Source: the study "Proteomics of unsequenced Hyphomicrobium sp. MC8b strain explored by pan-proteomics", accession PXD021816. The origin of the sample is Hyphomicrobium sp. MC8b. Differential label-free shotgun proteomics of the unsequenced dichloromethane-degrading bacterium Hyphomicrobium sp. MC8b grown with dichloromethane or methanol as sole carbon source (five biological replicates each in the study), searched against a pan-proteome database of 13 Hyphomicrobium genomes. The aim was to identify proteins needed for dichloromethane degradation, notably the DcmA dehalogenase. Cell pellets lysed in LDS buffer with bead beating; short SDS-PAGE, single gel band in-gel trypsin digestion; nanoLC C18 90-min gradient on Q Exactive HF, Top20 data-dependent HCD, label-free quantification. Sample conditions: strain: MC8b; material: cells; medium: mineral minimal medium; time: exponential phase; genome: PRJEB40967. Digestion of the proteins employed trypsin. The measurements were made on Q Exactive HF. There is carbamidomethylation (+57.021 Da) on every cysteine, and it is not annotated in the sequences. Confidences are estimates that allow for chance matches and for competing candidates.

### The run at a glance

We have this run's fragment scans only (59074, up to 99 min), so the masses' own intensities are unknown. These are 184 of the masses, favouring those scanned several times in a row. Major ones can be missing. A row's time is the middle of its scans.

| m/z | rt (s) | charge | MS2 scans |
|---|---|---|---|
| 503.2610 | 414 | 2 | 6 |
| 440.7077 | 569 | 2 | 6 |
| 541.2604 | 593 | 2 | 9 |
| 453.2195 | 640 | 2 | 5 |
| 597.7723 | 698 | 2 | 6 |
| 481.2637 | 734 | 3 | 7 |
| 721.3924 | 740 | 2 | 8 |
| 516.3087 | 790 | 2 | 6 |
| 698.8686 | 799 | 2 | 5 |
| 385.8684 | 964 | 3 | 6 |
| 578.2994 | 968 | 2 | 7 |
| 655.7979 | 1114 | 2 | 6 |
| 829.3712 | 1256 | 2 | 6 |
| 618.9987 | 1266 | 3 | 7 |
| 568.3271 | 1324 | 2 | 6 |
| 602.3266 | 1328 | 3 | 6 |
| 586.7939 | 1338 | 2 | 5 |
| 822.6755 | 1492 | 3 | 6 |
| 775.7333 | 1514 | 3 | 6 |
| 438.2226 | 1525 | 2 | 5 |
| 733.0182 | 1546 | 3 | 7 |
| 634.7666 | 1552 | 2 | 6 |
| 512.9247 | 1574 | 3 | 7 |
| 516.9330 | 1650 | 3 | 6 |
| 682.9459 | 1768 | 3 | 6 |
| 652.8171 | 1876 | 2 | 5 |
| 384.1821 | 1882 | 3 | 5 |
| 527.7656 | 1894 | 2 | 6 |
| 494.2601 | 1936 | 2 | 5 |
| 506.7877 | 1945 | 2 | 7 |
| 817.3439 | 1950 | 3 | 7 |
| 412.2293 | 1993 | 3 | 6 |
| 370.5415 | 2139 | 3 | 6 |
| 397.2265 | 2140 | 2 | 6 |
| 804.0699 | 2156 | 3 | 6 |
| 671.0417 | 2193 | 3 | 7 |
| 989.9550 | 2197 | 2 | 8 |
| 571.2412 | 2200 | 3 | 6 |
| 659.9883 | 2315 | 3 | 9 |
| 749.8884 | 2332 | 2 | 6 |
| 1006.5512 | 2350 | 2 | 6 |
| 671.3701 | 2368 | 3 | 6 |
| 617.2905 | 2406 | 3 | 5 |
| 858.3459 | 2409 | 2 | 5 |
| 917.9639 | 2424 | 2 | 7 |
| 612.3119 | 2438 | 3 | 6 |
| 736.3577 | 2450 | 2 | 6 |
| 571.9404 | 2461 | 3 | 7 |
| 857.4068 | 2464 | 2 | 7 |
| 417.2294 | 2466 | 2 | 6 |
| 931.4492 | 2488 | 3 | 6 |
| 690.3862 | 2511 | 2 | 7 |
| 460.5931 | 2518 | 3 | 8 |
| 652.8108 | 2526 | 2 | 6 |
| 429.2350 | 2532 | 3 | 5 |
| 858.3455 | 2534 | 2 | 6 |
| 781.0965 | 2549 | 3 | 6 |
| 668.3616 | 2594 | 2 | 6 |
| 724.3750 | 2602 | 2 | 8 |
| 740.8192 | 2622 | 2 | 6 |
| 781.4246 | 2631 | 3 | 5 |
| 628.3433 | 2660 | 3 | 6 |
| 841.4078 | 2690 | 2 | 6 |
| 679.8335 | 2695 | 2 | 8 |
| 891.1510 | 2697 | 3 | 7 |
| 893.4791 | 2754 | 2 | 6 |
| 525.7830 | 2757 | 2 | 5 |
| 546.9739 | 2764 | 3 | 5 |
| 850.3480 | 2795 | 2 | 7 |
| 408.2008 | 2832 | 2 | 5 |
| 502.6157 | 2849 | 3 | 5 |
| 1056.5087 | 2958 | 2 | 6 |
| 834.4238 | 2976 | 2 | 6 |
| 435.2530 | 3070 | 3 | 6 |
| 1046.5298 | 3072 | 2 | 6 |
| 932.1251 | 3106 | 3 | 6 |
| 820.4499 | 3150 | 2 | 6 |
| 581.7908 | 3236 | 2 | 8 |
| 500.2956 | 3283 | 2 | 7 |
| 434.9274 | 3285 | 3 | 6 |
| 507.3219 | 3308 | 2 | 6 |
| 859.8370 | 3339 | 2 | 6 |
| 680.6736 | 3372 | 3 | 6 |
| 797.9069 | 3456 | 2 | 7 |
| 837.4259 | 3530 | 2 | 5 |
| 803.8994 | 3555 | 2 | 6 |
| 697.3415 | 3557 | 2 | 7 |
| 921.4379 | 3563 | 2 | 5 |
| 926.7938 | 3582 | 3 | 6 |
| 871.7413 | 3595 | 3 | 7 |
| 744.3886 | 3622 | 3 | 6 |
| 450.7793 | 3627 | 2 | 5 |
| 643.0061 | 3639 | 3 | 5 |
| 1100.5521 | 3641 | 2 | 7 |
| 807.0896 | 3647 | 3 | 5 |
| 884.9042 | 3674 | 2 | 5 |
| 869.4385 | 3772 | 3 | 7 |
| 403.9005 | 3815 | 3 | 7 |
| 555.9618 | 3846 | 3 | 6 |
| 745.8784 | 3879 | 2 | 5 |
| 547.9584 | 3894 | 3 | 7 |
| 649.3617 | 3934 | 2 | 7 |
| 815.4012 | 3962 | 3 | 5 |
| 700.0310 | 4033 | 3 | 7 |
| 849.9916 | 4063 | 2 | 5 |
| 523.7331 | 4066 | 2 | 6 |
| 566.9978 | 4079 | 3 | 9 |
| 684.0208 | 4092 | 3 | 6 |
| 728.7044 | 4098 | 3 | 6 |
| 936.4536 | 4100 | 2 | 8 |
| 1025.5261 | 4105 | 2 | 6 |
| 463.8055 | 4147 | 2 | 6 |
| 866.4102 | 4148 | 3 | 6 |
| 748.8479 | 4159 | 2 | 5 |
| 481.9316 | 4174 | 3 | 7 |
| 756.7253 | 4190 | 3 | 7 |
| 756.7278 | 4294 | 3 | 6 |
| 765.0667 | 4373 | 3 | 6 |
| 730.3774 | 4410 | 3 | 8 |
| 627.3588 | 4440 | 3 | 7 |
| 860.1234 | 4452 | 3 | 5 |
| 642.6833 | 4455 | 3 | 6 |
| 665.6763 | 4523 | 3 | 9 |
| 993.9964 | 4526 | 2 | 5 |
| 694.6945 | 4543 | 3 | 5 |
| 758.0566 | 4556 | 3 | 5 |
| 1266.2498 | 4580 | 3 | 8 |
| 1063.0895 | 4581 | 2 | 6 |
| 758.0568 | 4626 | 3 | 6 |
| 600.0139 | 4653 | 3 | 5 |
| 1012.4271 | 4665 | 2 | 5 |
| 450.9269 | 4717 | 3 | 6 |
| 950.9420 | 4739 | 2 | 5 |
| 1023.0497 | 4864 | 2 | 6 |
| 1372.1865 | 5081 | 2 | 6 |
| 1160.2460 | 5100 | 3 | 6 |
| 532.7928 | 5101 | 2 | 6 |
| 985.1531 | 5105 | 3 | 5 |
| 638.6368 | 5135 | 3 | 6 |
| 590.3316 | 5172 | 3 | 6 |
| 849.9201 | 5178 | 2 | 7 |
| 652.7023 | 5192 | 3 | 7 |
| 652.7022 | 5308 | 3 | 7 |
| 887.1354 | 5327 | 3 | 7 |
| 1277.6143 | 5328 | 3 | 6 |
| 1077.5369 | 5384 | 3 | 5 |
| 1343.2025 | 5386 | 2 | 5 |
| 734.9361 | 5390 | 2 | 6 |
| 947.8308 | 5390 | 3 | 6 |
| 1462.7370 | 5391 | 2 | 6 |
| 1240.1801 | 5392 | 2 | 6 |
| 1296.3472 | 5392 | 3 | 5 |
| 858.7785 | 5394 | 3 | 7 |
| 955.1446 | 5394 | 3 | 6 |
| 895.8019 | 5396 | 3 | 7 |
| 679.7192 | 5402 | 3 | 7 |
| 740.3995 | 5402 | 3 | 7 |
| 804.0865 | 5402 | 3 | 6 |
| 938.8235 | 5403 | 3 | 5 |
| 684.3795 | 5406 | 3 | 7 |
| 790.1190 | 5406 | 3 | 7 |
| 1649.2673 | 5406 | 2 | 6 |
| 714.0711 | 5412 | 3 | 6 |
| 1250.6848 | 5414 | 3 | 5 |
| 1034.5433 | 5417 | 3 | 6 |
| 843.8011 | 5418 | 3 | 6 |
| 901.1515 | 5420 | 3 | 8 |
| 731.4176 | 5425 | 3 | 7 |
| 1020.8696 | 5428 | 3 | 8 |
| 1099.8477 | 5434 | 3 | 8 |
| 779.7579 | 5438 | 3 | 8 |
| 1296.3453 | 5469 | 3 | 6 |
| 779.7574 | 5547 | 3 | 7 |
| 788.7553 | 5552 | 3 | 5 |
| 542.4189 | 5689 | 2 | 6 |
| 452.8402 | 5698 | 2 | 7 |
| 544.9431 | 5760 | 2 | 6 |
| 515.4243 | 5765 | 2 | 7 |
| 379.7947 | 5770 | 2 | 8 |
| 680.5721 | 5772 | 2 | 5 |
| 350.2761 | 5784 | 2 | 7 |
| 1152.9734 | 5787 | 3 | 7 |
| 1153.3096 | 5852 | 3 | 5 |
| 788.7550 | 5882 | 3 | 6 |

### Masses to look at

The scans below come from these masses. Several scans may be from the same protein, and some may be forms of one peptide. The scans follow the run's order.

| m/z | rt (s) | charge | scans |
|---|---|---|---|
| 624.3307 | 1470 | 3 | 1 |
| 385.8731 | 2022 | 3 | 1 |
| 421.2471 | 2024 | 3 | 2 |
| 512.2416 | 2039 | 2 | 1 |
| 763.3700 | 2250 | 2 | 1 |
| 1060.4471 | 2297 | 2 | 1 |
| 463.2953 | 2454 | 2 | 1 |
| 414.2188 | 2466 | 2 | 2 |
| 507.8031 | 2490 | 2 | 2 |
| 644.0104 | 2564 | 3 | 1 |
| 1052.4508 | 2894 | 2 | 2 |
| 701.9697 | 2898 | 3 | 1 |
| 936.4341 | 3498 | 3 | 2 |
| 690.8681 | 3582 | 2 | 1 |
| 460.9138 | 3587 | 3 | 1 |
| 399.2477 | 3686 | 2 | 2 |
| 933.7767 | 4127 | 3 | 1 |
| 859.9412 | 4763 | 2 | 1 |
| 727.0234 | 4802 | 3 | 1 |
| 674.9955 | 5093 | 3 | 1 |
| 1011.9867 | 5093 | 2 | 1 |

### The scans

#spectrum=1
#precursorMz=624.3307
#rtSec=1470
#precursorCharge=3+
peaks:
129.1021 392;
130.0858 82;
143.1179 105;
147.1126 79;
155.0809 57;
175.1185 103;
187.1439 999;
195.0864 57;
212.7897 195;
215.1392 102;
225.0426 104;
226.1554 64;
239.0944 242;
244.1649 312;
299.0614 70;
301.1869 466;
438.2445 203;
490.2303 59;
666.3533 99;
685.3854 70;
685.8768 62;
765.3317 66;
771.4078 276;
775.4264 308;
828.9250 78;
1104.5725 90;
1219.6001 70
Suggested sequence: TLDGPHRSDLIVEHGPK (confident, 99%)
Fragment ions: 129.1021 -> y_1-H2O | 130.0858 -> y_1-NH3 | 147.1126 -> y_1 | 155.0809 -> internal GP | 187.1439 -> a_2 | 195.0864 -> internal HG | 215.1392 -> b_2 | 226.1554 -> y_2-H2O | 244.1649 -> y_2 | 301.1869 -> y_3 | 438.2445 -> y_4 | 490.2303 -> b_9++ | 666.3533 -> y_6 | 771.4078 -> y_14++ | 828.9250 -> y_15++

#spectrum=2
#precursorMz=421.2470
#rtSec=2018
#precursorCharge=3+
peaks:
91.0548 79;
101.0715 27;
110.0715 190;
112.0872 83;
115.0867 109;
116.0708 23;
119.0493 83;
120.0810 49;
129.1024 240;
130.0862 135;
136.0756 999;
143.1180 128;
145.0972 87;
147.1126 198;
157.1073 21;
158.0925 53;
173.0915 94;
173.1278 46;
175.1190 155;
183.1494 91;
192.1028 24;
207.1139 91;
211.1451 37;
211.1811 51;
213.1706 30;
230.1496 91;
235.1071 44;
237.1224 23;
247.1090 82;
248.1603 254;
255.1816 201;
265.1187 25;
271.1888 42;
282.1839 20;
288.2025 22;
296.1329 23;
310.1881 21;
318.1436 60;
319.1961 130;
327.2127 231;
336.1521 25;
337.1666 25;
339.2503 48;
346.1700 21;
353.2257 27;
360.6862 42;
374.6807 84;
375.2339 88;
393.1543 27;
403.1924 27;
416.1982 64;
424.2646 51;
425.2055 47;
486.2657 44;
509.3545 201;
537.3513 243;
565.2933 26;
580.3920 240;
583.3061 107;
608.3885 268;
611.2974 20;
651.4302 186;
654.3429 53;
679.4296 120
Suggested sequence: GLRPLAAYTATK (confident, 99%)
Fragment ions: 112.0872 -> Imm-R-NH3 | 116.0708 -> y_2-NH3++ | 129.1024 -> y_1-H2O | 130.0862 -> y_1-NH3 | 136.0756 -> Imm-Y | 143.1180 -> a_2 | 145.0972 -> internal TA-CO | 147.1126 -> y_1 | 173.0915 -> internal TA | 183.1494 -> internal PL-CO | 207.1139 -> internal AY-CO | 211.1451 -> internal PL | 230.1496 -> y_2-H2O | 235.1071 -> internal AY | 237.1224 -> internal YT-CO | 247.1090 -> internal YT-H2O | 248.1603 -> y_2 | 265.1187 -> internal YT | 310.1881 -> b_3-NH3 | 318.1436 -> internal AYT-H2O | 319.1961 -> y_3 | 327.2127 -> b_3 | 336.1521 -> internal AYT | 424.2646 -> b_4 | 509.3545 -> a_5 | 537.3513 -> b_5 | 565.2933 -> y_5-H2O | 580.3920 -> a_6 | 583.3061 -> y_5 | 608.3885 -> b_6 | 651.4302 -> a_7 | 654.3429 -> y_6 | 679.4296 -> b_7

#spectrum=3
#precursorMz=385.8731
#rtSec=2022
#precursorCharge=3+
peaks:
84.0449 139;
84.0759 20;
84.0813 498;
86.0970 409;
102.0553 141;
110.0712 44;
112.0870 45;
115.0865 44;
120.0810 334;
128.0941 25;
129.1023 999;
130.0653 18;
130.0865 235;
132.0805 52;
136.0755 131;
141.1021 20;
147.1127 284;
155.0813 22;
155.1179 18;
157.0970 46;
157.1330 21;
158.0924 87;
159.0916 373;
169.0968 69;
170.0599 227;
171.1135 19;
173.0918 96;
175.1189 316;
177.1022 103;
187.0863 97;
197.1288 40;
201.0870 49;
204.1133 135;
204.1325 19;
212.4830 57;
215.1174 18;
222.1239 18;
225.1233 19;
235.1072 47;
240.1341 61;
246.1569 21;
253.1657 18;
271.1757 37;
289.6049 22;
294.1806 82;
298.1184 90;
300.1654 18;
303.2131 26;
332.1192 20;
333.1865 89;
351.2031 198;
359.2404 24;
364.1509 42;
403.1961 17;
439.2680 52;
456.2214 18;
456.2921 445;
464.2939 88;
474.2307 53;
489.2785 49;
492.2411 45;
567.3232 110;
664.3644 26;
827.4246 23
Suggested sequence: AEKYAELGFK (confident, 99%)
Fragment ions: 84.0449 -> Imm-E-H2O | 84.0813 -> Imm-K-NH3 | 86.0970 -> Imm-L/I | 102.0553 -> Imm-E | 120.0810 -> Imm-F | 129.1023 -> y_1-H2O | 130.0865 -> y_1-NH3 | 136.0755 -> Imm-Y | 147.1127 -> y_1 | 173.0918 -> a_2 | 201.0870 -> b_2 | 294.1806 -> y_2 | 351.2031 -> y_3 | 364.1509 -> internal YAE | 474.2307 -> b_4-H2O | 492.2411 -> b_4 | 664.3644 -> y_6 | 827.4246 -> y_7

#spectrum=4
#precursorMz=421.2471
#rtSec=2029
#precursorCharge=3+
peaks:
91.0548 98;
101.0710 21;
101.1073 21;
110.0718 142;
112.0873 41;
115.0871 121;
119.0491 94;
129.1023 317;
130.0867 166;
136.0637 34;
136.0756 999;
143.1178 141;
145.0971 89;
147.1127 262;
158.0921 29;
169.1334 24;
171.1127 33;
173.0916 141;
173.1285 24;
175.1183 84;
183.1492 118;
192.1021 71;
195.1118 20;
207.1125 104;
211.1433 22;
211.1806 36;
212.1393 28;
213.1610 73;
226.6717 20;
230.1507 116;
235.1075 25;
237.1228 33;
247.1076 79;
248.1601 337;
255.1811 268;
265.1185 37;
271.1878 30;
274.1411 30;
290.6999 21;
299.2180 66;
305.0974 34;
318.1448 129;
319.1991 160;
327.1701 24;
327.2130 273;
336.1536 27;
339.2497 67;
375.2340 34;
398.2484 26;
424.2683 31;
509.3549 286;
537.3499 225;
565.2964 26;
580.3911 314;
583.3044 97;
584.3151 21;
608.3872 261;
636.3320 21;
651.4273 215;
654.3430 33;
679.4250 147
The same precursor as scan 2 and at about the same time. Recurring here: scan 2's b_5, b_6, b_7, y_1, y_2, y_3, y_5 and y_6.
Suggested sequence: GLRPLAAYTATK (confident, 99%)
Fragment ions: 101.1073 -> Imm-K | 112.0873 -> Imm-R-NH3 | 129.1023 -> y_1-H2O | 130.0867 -> y_1-NH3 | 136.0756 -> Imm-Y | 143.1178 -> a_2 | 145.0971 -> internal TA-CO | 147.1127 -> y_1 | 171.1127 -> b_2 | 173.0916 -> internal TA | 183.1492 -> internal PL-CO | 207.1125 -> internal AY-CO | 211.1433 -> internal PL | 230.1507 -> y_2-H2O | 235.1075 -> internal AY | 237.1228 -> internal YT-CO | 247.1076 -> internal YT-H2O | 248.1601 -> y_2 | 265.1185 -> internal YT | 274.1411 -> internal TAT | 299.2180 -> a_3 | 318.1448 -> internal AYT-H2O | 319.1991 -> y_3 | 327.2130 -> b_3 | 336.1536 -> internal AYT | 424.2683 -> b_4 | 509.3549 -> a_5 | 537.3499 -> b_5 | 565.2964 -> y_5-H2O | 580.3911 -> a_6 | 583.3044 -> y_5 | 608.3872 -> b_6 | 636.3320 -> y_6-H2O | 651.4273 -> a_7 | 654.3430 -> y_6 | 679.4250 -> b_7

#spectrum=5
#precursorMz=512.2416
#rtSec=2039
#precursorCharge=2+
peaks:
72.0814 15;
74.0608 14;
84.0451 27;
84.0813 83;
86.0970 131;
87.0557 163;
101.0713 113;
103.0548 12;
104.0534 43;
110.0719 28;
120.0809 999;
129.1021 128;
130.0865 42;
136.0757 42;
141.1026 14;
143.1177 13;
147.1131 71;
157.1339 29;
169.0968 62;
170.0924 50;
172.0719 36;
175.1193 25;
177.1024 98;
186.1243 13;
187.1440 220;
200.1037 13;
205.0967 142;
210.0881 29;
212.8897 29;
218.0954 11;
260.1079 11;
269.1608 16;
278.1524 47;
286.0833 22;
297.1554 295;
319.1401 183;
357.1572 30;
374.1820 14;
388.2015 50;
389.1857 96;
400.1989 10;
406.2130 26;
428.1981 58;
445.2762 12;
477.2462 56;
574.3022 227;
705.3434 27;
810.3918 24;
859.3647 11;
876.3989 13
Suggested sequence: FGNMPAQMK (confident, 99%)
Fragment ions: 84.0451 -> Imm-Q-NH3 | 84.0813 -> Imm-K-NH3 | 87.0557 -> Imm-N | 101.0713 -> Imm-Q | 104.0534 -> Imm-M | 120.0809 -> Imm-F | 129.1021 -> y_1-H2O | 130.0865 -> y_1-NH3 | 141.1026 -> internal PA-CO | 147.1131 -> y_1 | 169.0968 -> internal PA | 172.0719 -> internal GN | 177.1024 -> a_2 | 200.1037 -> internal AQ | 205.0967 -> b_2 | 260.1079 -> internal QM | 278.1524 -> y_2 | 297.1554 -> internal PAQ | 319.1401 -> b_3 | 388.2015 -> y_3-H2O | 389.1857 -> y_3-NH3 | 406.2130 -> y_3 | 428.1981 -> internal MPAQ | 477.2462 -> y_4 | 574.3022 -> y_5 | 705.3434 -> y_6 | 859.3647 -> b_8-H2O | 876.3989 -> y_8

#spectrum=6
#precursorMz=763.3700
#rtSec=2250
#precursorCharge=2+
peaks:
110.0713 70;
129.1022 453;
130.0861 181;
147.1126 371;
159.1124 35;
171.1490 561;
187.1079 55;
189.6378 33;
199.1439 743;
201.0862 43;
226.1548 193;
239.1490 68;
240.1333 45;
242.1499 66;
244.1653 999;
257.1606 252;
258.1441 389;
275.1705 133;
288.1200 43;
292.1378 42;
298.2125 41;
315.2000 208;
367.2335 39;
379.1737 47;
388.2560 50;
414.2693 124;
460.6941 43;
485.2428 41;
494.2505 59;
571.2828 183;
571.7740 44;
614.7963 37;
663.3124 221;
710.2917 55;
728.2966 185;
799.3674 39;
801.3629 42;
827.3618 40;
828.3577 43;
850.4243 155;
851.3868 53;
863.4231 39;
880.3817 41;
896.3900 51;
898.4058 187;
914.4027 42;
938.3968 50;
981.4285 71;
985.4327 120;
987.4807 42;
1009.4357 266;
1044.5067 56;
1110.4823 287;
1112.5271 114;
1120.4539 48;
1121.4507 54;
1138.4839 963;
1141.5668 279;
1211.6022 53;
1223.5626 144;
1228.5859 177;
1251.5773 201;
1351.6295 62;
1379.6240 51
Suggested sequence: EYRVDGMSAEIQK (confident, 99%)
Fragment ions: 129.1022 -> y_1-H2O | 130.0861 -> y_1-NH3 | 147.1126 -> y_1 | 257.1606 -> y_2-H2O | 258.1441 -> y_2-NH3 | 275.1705 -> y_2 | 288.1200 -> internal SAE | 388.2560 -> y_3 | 460.6941 -> b_8-H2O++ | 663.3124 -> b_5 | 851.3868 -> b_7 | 863.4231 -> y_8 | 938.3968 -> b_8 | 1009.4357 -> b_9 | 1110.4823 -> a_10 | 1120.4539 -> b_10-H2O | 1121.4507 -> b_10-NH3 | 1138.4839 -> b_10 | 1223.5626 -> a_11 | 1251.5773 -> b_11 | 1351.6295 -> a_12 | 1379.6240 -> b_12

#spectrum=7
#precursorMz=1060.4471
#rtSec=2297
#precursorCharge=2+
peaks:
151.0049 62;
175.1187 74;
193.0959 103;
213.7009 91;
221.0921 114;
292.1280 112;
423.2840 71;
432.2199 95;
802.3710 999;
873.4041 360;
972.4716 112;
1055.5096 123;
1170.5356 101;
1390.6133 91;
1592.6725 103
Suggested sequence: GYAATSDGYDM(+15.99)VAPSGEGAER (fairly confident, 90%)
Fragment ions: 175.1187 -> y_1 | 193.0959 -> a_2 | 221.0921 -> b_2 | 292.1280 -> b_3 | 432.2199 -> y_4 | 802.3710 -> y_8 | 873.4041 -> y_9 | 972.4716 -> y_10 | 1055.5096 -> y_11-CH4SO | 1170.5356 -> y_12-CH4SO | 1390.6133 -> y_14-CH4SO | 1592.6725 -> y_16-CH4SO

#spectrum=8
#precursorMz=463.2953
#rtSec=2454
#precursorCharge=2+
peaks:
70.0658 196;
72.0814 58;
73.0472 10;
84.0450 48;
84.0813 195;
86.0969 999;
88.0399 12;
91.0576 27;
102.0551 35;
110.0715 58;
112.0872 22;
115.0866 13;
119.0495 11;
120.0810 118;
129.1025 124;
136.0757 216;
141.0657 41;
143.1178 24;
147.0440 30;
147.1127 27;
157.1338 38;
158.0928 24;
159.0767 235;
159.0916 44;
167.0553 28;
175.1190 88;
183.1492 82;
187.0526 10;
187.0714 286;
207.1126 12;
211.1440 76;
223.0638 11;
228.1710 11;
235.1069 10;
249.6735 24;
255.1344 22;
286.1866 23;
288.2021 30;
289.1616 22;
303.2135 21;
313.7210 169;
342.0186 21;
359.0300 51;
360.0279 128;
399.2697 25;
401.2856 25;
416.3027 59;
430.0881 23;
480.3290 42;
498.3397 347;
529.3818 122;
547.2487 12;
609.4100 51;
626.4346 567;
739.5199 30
Suggested sequence: DALPLLRK (fairly confident, 95%)
Fragment ions: 70.0658 -> Imm-P | 84.0813 -> Imm-K-NH3 | 86.0969 -> Imm-L/I | 88.0399 -> a_1 | 112.0872 -> Imm-R-NH3 | 129.1025 -> y_1-H2O | 147.1127 -> y_1 | 159.0767 -> a_2 | 183.1492 -> internal LP-CO | 187.0714 -> b_2 | 211.1440 -> internal LP | 286.1866 -> y_2-NH3 | 303.2135 -> y_2 | 313.7210 -> y_5++ | 399.2697 -> y_3-NH3 | 416.3027 -> y_3 | 480.3290 -> internal PLLR | 529.3818 -> y_4 | 609.4100 -> y_5-NH3 | 626.4346 -> y_5 | 739.5199 -> y_6

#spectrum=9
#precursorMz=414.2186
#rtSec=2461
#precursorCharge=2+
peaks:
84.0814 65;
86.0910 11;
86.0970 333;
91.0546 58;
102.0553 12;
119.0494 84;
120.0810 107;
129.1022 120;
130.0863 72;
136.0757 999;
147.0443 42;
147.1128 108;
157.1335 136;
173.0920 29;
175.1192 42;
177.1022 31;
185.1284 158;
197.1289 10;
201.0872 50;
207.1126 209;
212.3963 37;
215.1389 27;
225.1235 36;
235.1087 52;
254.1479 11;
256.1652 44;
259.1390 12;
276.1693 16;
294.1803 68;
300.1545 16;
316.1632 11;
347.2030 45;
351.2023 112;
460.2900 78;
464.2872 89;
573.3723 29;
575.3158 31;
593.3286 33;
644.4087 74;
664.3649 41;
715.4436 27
Relative to scan 3, the neutral mass is about 328.17 Da lighter. Shared peaks include scan 3's y_1, y_2, y_3 and y_6.
Suggested sequence: YAELGFK (confident, 99%)
Fragment ions: 84.0814 -> Imm-K-NH3 | 86.0970 -> Imm-L/I | 102.0553 -> Imm-E | 120.0810 -> Imm-F | 129.1022 -> y_1-H2O | 130.0863 -> y_1-NH3 | 136.0757 -> Imm-Y | 147.1128 -> y_1 | 173.0920 -> internal AE-CO | 201.0872 -> internal AE | 207.1126 -> a_2 | 235.1087 -> b_2 | 276.1693 -> y_2-H2O | 294.1803 -> y_2 | 300.1545 -> internal ELG | 351.2023 -> y_3 | 464.2872 -> y_4 | 575.3158 -> y_5-H2O | 593.3286 -> y_5 | 664.3649 -> y_6
Looks chimeric with: LAALIATR (2+), giving 175.1192 -> y_1 | 185.1284 -> b_2 | 256.1652 -> b_3 | 347.2030 -> y_3 | 460.2900 -> y_4 | 573.3723 -> y_5 | 644.4087 -> y_6 | 715.4436 -> y_7

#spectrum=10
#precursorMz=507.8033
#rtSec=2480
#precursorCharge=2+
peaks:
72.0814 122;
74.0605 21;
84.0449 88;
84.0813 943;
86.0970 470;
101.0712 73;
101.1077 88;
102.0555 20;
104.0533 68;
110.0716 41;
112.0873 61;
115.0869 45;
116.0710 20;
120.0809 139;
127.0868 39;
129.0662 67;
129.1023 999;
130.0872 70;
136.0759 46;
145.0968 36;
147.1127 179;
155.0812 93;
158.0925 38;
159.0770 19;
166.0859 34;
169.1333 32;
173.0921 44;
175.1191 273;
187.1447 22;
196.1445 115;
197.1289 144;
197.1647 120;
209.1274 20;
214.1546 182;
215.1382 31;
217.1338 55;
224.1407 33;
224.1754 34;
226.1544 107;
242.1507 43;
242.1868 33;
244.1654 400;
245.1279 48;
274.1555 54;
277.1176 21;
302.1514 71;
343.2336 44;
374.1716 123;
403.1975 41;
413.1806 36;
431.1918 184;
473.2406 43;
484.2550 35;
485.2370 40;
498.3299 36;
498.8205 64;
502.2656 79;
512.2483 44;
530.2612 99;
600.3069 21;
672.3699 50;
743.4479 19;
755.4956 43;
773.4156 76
Suggested sequence: KIGPFEVPK (fairly confident, 95%)
Fragment ions: 72.0814 -> Imm-V | 84.0449 -> Imm-E-H2O | 84.0813 -> Imm-K-NH3 | 86.0970 -> Imm-L/I | 101.1077 -> a_1 | 102.0555 -> Imm-E | 120.0809 -> Imm-F | 129.1023 -> y_1-H2O | 130.0872 -> y_1-NH3 | 147.1127 -> y_1 | 224.1754 -> b_2-H2O | 226.1544 -> y_2-H2O | 242.1868 -> b_2 | 244.1654 -> y_2 | 302.1514 -> internal GPF | 343.2336 -> y_3 | 374.1716 -> internal PFE | 431.1918 -> internal GPFE | 473.2406 -> internal PFEV | 672.3699 -> b_6 | 773.4156 -> y_7

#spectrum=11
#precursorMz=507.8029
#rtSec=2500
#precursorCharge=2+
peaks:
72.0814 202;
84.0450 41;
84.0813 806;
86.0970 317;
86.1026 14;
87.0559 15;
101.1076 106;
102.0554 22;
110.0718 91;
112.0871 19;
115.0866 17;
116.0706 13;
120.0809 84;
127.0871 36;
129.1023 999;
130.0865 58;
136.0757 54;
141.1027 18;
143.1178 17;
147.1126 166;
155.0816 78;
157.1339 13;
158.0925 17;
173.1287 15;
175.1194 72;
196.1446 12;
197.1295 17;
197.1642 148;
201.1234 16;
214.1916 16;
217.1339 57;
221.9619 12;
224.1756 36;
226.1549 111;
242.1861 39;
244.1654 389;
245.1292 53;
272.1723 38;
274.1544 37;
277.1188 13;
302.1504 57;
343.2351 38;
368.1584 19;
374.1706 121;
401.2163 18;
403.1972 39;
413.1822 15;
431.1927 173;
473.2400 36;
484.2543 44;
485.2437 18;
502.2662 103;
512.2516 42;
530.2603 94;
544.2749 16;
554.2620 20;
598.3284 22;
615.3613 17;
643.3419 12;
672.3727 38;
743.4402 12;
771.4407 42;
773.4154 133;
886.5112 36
Same precursor as scan 10 and at about the same time. The peaks in common include that scan's b_2, b_6, y_1, y_2, y_3 and y_7.
Suggested sequence: KIGPFEVPK (confident, 99%)
Fragment ions: 72.0814 -> Imm-V | 84.0450 -> Imm-E-H2O | 84.0813 -> Imm-K-NH3 | 86.0970 -> Imm-L/I | 101.1076 -> a_1 | 102.0554 -> Imm-E | 120.0809 -> Imm-F | 129.1023 -> y_1-H2O | 130.0865 -> y_1-NH3 | 147.1126 -> y_1 | 214.1916 -> a_2 | 224.1756 -> b_2-H2O | 226.1549 -> y_2-H2O | 242.1861 -> b_2 | 244.1654 -> y_2 | 272.1723 -> b_5++ | 302.1504 -> internal GPF | 343.2351 -> y_3 | 374.1706 -> internal PFE | 431.1927 -> internal GPFE | 473.2400 -> internal PFEV | 672.3727 -> b_6 | 771.4407 -> b_7 | 773.4154 -> y_7 | 886.5112 -> y_8

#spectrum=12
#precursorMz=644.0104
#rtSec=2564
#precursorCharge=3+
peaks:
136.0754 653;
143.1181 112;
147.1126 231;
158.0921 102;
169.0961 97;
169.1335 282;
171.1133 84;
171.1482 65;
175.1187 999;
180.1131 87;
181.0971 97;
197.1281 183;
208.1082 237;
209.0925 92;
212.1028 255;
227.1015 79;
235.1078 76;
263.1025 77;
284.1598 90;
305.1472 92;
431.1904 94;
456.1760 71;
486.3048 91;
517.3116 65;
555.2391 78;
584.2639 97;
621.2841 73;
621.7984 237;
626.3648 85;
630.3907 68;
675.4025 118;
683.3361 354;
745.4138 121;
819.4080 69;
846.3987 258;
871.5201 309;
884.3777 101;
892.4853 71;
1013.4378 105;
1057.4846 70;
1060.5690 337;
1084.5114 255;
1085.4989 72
Suggested sequence: not identified

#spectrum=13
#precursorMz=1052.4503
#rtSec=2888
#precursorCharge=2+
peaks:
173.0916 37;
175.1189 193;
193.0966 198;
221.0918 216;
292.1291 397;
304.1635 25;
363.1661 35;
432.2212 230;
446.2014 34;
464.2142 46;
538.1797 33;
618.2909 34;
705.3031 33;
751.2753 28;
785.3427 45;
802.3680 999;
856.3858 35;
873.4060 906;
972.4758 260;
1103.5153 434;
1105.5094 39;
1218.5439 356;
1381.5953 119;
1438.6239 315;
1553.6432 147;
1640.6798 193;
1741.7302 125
Against scan 7, this peptide measures about 15.99 Da lighter. The peaks in common include scan 7's b_2, b_3, y_1, y_4, y_8, y_9 and y_10.
Suggested sequence: GYAATSDGYDMVAPSGEGAER (confident, 99%)
Fragment ions: 173.0916 -> internal AT | 175.1189 -> y_1 | 193.0966 -> a_2 | 221.0918 -> b_2 | 292.1291 -> b_3 | 304.1635 -> y_2 | 363.1661 -> b_4 | 432.2212 -> y_4 | 446.2014 -> b_5-H2O | 464.2142 -> b_5 | 785.3427 -> y_8-NH3 | 802.3680 -> y_8 | 856.3858 -> y_9-NH3 | 873.4060 -> y_9 | 972.4758 -> y_10 | 1103.5153 -> y_11 | 1218.5439 -> y_12 | 1381.5953 -> y_13 | 1438.6239 -> y_14 | 1553.6432 -> y_15 | 1640.6798 -> y_16 | 1741.7302 -> y_17

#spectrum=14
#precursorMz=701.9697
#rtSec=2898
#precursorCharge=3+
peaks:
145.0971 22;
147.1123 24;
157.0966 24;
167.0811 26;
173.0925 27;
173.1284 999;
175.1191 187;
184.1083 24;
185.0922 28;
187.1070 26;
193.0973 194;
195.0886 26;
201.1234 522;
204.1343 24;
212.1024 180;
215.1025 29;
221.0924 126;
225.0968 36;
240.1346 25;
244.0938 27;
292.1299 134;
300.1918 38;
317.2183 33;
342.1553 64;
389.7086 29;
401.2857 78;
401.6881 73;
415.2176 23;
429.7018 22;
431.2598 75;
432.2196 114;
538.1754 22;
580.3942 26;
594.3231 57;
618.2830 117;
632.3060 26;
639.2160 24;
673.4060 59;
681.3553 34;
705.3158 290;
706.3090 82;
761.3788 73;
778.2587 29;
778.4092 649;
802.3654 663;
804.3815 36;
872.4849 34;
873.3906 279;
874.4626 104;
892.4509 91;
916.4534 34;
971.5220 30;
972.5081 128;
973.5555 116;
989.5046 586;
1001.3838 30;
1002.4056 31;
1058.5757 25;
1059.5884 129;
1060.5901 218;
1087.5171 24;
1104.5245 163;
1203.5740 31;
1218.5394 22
The same neutral mass as scan 13, in a different charge state and at about the same time. Recurring here: that scan's b_2, b_3, y_1, y_4, y_8 and y_12.
Suggested sequence: GYAATSDGYDMVAPSGEGAER (confident, 99%)
Fragment ions: 175.1191 -> y_1 | 193.0973 -> a_2 | 221.0924 -> b_2 | 244.0938 -> internal GEG | 292.1299 -> b_3 | 401.6881 -> y_8++ | 432.2196 -> y_4 | 618.2830 -> y_6 | 705.3158 -> y_7 | 802.3654 -> y_8 | 1001.3838 -> b_10 | 1218.5394 -> y_12

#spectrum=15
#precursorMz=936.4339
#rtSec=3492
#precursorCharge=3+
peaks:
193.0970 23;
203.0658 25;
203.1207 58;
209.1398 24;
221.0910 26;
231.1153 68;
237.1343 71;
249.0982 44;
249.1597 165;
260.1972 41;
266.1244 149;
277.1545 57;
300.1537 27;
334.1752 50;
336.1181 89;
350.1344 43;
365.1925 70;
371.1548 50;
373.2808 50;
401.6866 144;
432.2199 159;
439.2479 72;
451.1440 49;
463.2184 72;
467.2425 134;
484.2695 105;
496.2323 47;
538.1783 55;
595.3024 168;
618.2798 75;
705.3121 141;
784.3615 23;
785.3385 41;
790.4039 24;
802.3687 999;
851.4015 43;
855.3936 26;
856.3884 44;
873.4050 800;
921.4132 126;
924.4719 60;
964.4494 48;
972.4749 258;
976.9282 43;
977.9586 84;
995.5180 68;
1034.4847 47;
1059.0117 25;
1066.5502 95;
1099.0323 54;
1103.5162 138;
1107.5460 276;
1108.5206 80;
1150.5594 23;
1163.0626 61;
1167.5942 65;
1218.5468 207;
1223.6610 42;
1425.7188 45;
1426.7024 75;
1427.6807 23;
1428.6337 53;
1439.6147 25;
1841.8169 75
Relative to scan 14, this peptide measures about 703.39 Da heavier. Recurring here: that scan's y_4, y_6, y_7, y_8, y_8++ and y_12. Shifted by that mass: scan 14's b_2 to 924.4719 (b_8 here), b_3 to 995.5180 (b_9 here).
Suggested sequence: IYGEVK(+14.02)GYAATSDGYDMVAPSGEGAER (leaning, 75%); else IYGE(+14.02)VKGYAATSDGYDMVAPSGEGAER (doubtful, 5%)
Fragment ions, taking the likeliest candidate: 193.0970 -> internal YG-CO | 203.0658 -> internal SD | 203.1207 -> internal MV-CO | 221.0910 -> internal YG | 231.1153 -> internal MV | 249.1597 -> a_2 | 277.1545 -> b_2 | 334.1752 -> b_3 | 336.1181 -> internal DGY | 350.1344 -> internal YGE | 371.1548 -> internal PSGE | 401.6866 -> y_8++ | 432.2199 -> y_4 | 451.1440 -> internal DGYD | 463.2184 -> b_4 | 618.2798 -> y_6 | 705.3121 -> y_7 | 784.3615 -> y_8-H2O | 785.3385 -> y_8-NH3 | 802.3687 -> y_8 | 855.3936 -> y_9-H2O | 856.3884 -> y_9-NH3 | 873.4050 -> y_9 | 924.4719 -> b_8 | 972.4749 -> y_10 | 995.5180 -> b_9 | 1066.5502 -> b_10 | 1103.5162 -> y_11 | 1150.5594 -> b_11-NH3 | 1167.5942 -> b_11 | 1218.5468 -> y_12 | 1426.7024 -> b_14

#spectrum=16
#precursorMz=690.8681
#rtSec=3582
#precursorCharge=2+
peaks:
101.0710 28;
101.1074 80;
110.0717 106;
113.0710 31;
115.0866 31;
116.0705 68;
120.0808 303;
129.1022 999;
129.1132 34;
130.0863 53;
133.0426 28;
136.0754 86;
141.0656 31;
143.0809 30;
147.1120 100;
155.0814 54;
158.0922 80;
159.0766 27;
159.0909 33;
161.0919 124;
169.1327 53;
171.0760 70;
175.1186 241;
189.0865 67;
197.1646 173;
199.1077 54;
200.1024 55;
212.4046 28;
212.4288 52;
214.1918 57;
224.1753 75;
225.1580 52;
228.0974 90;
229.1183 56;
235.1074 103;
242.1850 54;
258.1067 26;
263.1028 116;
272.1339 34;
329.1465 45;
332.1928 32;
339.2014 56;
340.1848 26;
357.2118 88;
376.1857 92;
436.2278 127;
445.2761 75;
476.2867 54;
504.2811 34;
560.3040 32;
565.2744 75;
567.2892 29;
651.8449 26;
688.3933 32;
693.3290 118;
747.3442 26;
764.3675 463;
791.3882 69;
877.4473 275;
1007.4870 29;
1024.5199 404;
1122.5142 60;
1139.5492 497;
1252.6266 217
Suggested sequence: KLDFLAQEFNR (confident, 99%)
Fragment ions: 101.0710 -> Imm-Q | 101.1074 -> a_1 | 120.0808 -> Imm-F | 129.1132 -> Imm-R | 158.0922 -> y_1-NH3 | 175.1186 -> y_1 | 200.1024 -> internal AQ | 214.1918 -> a_2 | 224.1753 -> b_2-H2O | 225.1580 -> b_2-NH3 | 229.1183 -> internal LD | 235.1074 -> internal DF-CO | 242.1850 -> b_2 | 258.1067 -> internal QE | 263.1028 -> internal DF | 272.1339 -> y_2-NH3 | 329.1465 -> internal AQE | 332.1928 -> internal FLA | 339.2014 -> b_3-H2O | 340.1848 -> b_3-NH3 | 357.2118 -> b_3 | 376.1857 -> internal LDF | 436.2278 -> y_3 | 476.2867 -> a_4 | 504.2811 -> b_4 | 565.2744 -> y_4 | 688.3933 -> b_6 | 693.3290 -> y_5 | 747.3442 -> y_6-NH3 | 764.3675 -> y_6 | 877.4473 -> y_7 | 1007.4870 -> y_8-NH3 | 1024.5199 -> y_8 | 1122.5142 -> y_9-NH3 | 1139.5492 -> y_9 | 1252.6266 -> y_10

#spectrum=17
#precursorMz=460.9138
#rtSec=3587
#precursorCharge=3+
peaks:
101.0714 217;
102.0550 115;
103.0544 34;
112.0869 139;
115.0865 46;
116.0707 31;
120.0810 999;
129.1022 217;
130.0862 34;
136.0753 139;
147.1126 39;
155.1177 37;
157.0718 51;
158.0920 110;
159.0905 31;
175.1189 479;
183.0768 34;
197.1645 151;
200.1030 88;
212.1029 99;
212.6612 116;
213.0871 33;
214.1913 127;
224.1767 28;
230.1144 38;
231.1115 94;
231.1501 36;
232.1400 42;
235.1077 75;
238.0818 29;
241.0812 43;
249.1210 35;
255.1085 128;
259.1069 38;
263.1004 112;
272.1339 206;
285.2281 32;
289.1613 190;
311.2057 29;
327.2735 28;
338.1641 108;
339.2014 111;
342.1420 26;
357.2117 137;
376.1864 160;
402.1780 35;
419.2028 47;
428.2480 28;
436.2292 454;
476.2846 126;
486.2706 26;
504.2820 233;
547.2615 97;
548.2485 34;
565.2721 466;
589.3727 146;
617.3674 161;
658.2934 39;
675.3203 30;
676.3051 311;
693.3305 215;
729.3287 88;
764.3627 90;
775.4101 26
The same neutral mass as scan 16, in a different charge state and at about the same time. Recurring here: scan 16's b_3, b_4, y_1, y_3, y_4, y_5 and y_6.
Suggested sequence: KLDFLAQEFNR (confident, 99%)
Fragment ions: 101.0714 -> Imm-Q | 102.0550 -> Imm-E | 112.0869 -> Imm-R-NH3 | 120.0810 -> Imm-F | 158.0920 -> y_1-NH3 | 175.1189 -> y_1 | 200.1030 -> internal AQ | 214.1913 -> a_2 | 224.1767 -> b_2-H2O | 235.1077 -> internal DF-CO | 263.1004 -> internal DF | 272.1339 -> y_2-NH3 | 289.1613 -> y_2 | 338.1641 -> y_5-H2O++ | 339.2014 -> b_3-H2O | 357.2117 -> b_3 | 376.1864 -> internal LDF | 419.2028 -> y_3-NH3 | 436.2292 -> y_3 | 476.2846 -> a_4 | 486.2706 -> b_4-H2O | 504.2820 -> b_4 | 547.2615 -> y_4-H2O | 548.2485 -> y_4-NH3 | 565.2721 -> y_4 | 589.3727 -> a_5 | 617.3674 -> b_5 | 675.3203 -> y_5-H2O | 676.3051 -> y_5-NH3 | 693.3305 -> y_5 | 764.3627 -> y_6

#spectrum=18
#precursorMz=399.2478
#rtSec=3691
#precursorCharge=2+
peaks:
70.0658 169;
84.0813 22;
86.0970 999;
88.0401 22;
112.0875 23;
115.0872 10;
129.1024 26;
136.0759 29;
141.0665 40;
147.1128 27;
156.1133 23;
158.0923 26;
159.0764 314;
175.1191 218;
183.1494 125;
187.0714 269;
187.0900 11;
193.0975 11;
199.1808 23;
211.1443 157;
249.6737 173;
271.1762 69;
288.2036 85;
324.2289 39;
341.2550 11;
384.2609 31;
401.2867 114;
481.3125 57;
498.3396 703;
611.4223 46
Relative to scan 8, the neutral mass is about 128.10 Da lighter. Shared peaks include scan 8's b_2. Shifted by that mass, divided by the ion's charge: scan 8's y_2 to 175.1191 (y_1 here), y_3 to 288.2036 (y_2 here), y_4 to 401.2867 (y_3 here), y_5 to 498.3396 (y_4 here), y_5++ to 249.6737 (y_4++ here).
Suggested sequence: DALPLLR (confident, 99%)
Fragment ions: 70.0658 -> Imm-P | 86.0970 -> Imm-L/I | 88.0401 -> a_1 | 112.0875 -> Imm-R-NH3 | 158.0923 -> y_1-NH3 | 159.0764 -> a_2 | 175.1191 -> y_1 | 183.1494 -> internal LP-CO | 187.0714 -> b_2 | 211.1443 -> internal LP | 249.6737 -> y_4++ | 271.1762 -> y_2-NH3 | 288.2036 -> y_2 | 324.2289 -> internal LPL | 384.2609 -> y_3-NH3 | 401.2867 -> y_3 | 481.3125 -> y_4-NH3 | 498.3396 -> y_4 | 611.4223 -> y_5

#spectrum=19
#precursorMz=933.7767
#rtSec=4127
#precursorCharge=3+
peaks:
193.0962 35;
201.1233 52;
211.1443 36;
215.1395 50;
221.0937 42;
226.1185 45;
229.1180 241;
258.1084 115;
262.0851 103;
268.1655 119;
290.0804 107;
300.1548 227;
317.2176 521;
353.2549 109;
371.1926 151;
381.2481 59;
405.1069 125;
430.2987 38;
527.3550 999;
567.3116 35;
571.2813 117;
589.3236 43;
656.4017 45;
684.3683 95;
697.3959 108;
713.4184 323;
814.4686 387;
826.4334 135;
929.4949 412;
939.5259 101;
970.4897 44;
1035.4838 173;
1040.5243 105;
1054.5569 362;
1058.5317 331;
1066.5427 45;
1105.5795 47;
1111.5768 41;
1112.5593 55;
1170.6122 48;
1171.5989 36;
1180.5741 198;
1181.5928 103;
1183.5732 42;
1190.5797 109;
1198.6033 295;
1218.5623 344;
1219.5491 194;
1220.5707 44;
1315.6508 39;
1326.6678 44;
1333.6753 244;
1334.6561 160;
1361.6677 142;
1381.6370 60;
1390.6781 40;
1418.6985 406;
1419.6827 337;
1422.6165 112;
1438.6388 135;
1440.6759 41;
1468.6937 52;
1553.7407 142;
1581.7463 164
Suggested sequence: IDAAVGRIEDGTYGYCEDTGEPIGLK (confident, 99%)
Fragment ions: 193.0962 -> internal YG-CO | 201.1233 -> a_2 | 211.1443 -> internal PI | 221.0937 -> internal YG | 229.1180 -> b_2 | 258.1084 -> internal DAA | 262.0851 -> internal CE-CO | 268.1655 -> internal PIG | 290.0804 -> internal CE | 300.1548 -> b_3 | 317.2176 -> y_3 | 371.1926 -> b_4 | 381.2481 -> internal PIGL | 405.1069 -> internal CED | 430.2987 -> y_4 | 527.3550 -> y_5 | 656.4017 -> y_6 | 713.4184 -> y_7 | 814.4686 -> y_8 | 929.4949 -> y_9 | 1040.5243 -> b_10 | 1058.5317 -> y_10 | 1170.6122 -> a_12 | 1181.5928 -> b_12-NH3 | 1198.6033 -> b_12 | 1218.5623 -> y_11 | 1333.6753 -> a_13 | 1361.6677 -> b_13 | 1381.6370 -> y_12 | 1418.6985 -> b_14 | 1438.6388 -> y_13 | 1581.7463 -> b_15

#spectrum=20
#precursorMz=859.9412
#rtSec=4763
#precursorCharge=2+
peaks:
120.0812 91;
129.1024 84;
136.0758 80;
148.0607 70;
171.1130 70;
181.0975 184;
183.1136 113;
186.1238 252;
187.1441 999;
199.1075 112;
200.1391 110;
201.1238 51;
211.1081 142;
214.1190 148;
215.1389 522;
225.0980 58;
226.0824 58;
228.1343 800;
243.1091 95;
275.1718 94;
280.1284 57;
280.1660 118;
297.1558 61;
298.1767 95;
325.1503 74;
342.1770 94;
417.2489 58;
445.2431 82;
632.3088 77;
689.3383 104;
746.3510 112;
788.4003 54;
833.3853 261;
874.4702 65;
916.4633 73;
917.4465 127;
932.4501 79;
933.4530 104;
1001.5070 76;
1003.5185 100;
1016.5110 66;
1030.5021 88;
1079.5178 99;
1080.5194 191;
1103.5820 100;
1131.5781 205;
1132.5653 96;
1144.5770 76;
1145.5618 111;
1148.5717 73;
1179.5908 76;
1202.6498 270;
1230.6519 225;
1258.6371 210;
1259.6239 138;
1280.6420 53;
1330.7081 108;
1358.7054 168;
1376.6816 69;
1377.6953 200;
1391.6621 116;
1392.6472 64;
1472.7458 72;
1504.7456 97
Suggested sequence: no confident match

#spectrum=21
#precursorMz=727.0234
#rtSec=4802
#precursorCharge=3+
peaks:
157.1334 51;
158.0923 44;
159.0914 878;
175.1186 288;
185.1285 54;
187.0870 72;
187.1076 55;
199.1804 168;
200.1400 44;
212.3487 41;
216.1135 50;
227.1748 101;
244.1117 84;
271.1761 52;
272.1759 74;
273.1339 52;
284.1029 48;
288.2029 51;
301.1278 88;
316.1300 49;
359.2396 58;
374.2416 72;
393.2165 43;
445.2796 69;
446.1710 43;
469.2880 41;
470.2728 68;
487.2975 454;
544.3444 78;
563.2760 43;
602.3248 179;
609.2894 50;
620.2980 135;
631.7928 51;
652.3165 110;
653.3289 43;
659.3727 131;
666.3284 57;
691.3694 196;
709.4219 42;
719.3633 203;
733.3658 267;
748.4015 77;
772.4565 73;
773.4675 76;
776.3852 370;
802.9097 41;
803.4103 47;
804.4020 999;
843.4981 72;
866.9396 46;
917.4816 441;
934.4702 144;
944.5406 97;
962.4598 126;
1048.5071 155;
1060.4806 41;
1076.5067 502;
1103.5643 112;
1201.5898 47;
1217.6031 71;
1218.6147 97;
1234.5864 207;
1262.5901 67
Suggested sequence: RFMGAGVGWNWIAMDQAIR (fairly confident, 90%)
Fragment ions: 157.1334 -> internal IA-CO | 158.0923 -> y_1-NH3 | 159.0914 -> Imm-W | 175.1186 -> y_1 | 185.1285 -> internal IA | 271.1761 -> y_2-NH3 | 273.1339 -> b_5-H2O++ | 288.2029 -> y_2 | 301.1278 -> internal WN | 359.2396 -> y_3 | 446.1710 -> internal AMDQ | 469.2880 -> y_4-H2O | 470.2728 -> y_4-NH3 | 487.2975 -> y_4 | 563.2760 -> b_5 | 602.3248 -> y_5 | 620.2980 -> b_6 | 631.7928 -> b_11++ | 691.3694 -> a_7 | 719.3633 -> b_7 | 733.3658 -> y_6 | 776.3852 -> b_8 | 804.4020 -> y_7 | 917.4816 -> y_8 | 934.4702 -> a_9 | 962.4598 -> b_9 | 1048.5071 -> a_10 | 1076.5067 -> b_10 | 1103.5643 -> y_9 | 1217.6031 -> y_10 | 1218.6147 -> y_10 M+1 | 1234.5864 -> a_11 | 1262.5901 -> b_11

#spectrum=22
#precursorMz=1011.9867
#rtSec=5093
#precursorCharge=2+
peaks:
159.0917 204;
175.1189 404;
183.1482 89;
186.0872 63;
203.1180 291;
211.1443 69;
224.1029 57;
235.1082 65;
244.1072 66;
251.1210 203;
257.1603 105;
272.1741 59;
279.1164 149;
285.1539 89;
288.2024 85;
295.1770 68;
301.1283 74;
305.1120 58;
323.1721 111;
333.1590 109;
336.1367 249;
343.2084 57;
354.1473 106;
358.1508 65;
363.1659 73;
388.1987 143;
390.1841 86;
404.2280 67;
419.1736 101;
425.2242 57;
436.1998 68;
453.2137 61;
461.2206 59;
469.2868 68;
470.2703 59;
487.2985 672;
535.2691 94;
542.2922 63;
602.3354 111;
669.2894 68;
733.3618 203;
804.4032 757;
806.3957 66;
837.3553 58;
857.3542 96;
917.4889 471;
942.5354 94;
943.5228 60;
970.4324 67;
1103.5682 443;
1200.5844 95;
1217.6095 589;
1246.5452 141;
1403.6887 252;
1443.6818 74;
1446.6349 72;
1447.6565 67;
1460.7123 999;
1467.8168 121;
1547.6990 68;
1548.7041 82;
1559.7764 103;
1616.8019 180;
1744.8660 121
Relative to scan 21, this peptide measures about 156.09 Da lighter. Recurring here: that scan's y_1, y_2, y_4, y_6, y_7, y_8, y_9 and y_10.
Suggested sequence: FMGAGVGWNWIAMDQAIR (confident, 99%)
Fragment ions: 159.0917 -> Imm-W | 175.1189 -> y_1 | 186.0872 -> internal GAG | 244.1072 -> internal GW | 251.1210 -> a_2 | 279.1164 -> b_2 | 285.1539 -> internal GAGV | 288.2024 -> y_2 | 301.1283 -> internal WN | 336.1367 -> b_3 | 358.1508 -> internal GWN | 469.2868 -> y_4-H2O | 470.2703 -> y_4-NH3 | 487.2985 -> y_4 | 733.3618 -> y_6 | 804.4032 -> y_7 | 917.4889 -> y_8 | 1103.5682 -> y_9 | 1200.5844 -> y_10-NH3 | 1217.6095 -> y_10 | 1403.6887 -> y_11 | 1443.6818 -> y_12-NH3 | 1460.7123 -> y_12 | 1559.7764 -> y_13 | 1616.8019 -> y_14 | 1744.8660 -> y_16

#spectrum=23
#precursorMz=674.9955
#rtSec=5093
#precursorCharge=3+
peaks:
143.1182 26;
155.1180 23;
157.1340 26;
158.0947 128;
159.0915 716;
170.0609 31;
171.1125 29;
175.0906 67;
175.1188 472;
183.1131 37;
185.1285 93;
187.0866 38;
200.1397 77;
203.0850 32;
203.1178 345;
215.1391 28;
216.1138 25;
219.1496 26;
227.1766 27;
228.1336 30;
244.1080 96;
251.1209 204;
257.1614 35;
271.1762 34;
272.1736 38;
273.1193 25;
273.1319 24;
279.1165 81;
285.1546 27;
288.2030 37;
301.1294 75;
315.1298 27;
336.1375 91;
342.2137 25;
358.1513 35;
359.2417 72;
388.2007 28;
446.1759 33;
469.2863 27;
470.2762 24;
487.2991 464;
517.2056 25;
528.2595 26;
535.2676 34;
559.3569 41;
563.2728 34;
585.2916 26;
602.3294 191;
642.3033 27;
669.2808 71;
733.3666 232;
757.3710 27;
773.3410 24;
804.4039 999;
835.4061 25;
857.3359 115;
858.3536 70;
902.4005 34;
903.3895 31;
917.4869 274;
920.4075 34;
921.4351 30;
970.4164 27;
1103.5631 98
Same neutral mass as scan 22, at another charge and at about the same time. Recurring here: scan 22's b_3, y_1, y_2, y_4, y_6, y_7, y_8 and y_9.
Suggested sequence: FMGAGVGWNWIAMDQAIR (confident, 99%)
Fragment ions: 157.1340 -> internal IA-CO | 158.0947 -> y_1-NH3 | 159.0915 -> Imm-W | 175.0906 -> internal AM-CO | 175.1188 -> y_1 | 185.1285 -> internal IA | 203.0850 -> internal AM | 216.1138 -> internal GW-CO | 228.1336 -> internal AGV | 244.1080 -> internal GW | 251.1209 -> a_2 | 271.1762 -> y_2-NH3 | 279.1165 -> b_2 | 285.1546 -> internal GAGV | 288.2030 -> y_2 | 301.1294 -> internal WN | 315.1298 -> internal DQA | 336.1375 -> b_3 | 342.2137 -> y_3-NH3 | 358.1513 -> internal GWN | 359.2417 -> y_3 | 469.2863 -> y_4-H2O | 470.2762 -> y_4-NH3 | 487.2991 -> y_4 | 602.3294 -> y_5 | 733.3666 -> y_6 | 804.4039 -> y_7 | 902.4005 -> b_9-H2O | 903.3895 -> b_9-NH3 | 917.4869 -> y_8 | 920.4075 -> b_9 | 1103.5631 -> y_9

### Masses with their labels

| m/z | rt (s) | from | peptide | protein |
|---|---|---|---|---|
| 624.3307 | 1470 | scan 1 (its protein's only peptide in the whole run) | TLDGPHRSDLIVEHGPK | recF (rests on one peptide) |
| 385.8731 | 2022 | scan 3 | AEKYAELGFK | 3-oxoacyl-[acyl-carrier-protein] synthase 1 (A0A1I7NTR8) |
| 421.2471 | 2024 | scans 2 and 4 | GLRPLAAYTATK | Short-chain dehydrogenase/reductase SDR (N0BBI3) |
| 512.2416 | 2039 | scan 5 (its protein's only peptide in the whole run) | FGNMPAQMK | NAD(P)H dehydrogenase (quinone) (A0A1I7NR65) (rests on one peptide) |
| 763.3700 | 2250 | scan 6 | EYRVDGMSAEIQK | - |
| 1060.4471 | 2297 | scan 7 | GYAATSDGYDM(+15.99)VAPSGEGAER | a variant or close relative of 3-oxoacyl-[acyl-carrier-protein] synthase 1 (A0A1I7NTR8) |
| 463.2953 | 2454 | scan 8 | DALPLLRK | Short-chain dehydrogenase/reductase SDR (N0BBI3) |
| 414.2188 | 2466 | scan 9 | YAELGFK | 3-oxoacyl-[acyl-carrier-protein] synthase 1 (A0A1I7NTR8) |
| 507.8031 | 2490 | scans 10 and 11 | KIGPFEVPK | 3-oxoacyl-[acyl-carrier-protein] synthase 1 (A0A1I7NTR8) |
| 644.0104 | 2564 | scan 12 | unknown | - |
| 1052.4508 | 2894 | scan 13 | GYAATSDGYDMVAPSGEGAER | a variant or close relative of 3-oxoacyl-[acyl-carrier-protein] synthase 1 (A0A1I7NTR8) |
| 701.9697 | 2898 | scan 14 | GYAATSDGYDMVAPSGEGAER | a variant or close relative of 3-oxoacyl-[acyl-carrier-protein] synthase 1 (A0A1I7NTR8) |
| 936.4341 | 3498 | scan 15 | IYGEVK(+14.02)GYAATSDGYDMVAPSGEGAER (site uncertain) | a variant or close relative of 3-oxoacyl-[acyl-carrier-protein] synthase 1 (A0A1I7NTR8) |
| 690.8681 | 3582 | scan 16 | KLDFLAQEFNR | YicC family protein (N0B434) |
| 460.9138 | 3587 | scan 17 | KLDFLAQEFNR | YicC family protein (N0B434) |
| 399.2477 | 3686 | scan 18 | DALPLLR | Short-chain dehydrogenase/reductase SDR (N0BBI3) |
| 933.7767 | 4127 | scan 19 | IDAAVGRIEDGTYGYCEDTGEPIGLK | - |
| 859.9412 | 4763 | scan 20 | unknown | - |
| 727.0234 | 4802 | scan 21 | RFMGAGVGWNWIAMDQAIR | 3-oxoacyl-[acyl-carrier-protein] synthase 1 (A0A1I7NTR8) |
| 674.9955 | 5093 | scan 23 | FMGAGVGWNWIAMDQAIR | 3-oxoacyl-[acyl-carrier-protein] synthase 1 (A0A1I7NTR8) |
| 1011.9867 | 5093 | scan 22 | FMGAGVGWNWIAMDQAIR | 3-oxoacyl-[acyl-carrier-protein] synthase 1 (A0A1I7NTR8) |

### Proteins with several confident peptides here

- Scans 2, 4, 8 and 18: 3 peptides of Short-chain dehydrogenase/reductase SDR (HYPDE_31058, N0BBI3, Hyphomicrobium denitrificans). These scans cover residues 124-131 and 148-159 of its 251 residues.
- Scans 3, 7, 9, 10, 11, 13, 14, 15, 21, 22 and 23: 7 peptides of 3-oxoacyl-[acyl-carrier-protein] synthase 1 (SAMN04488557_3439, A0A1I7NTR8, Hyphomicrobium facile) or of its close relatives.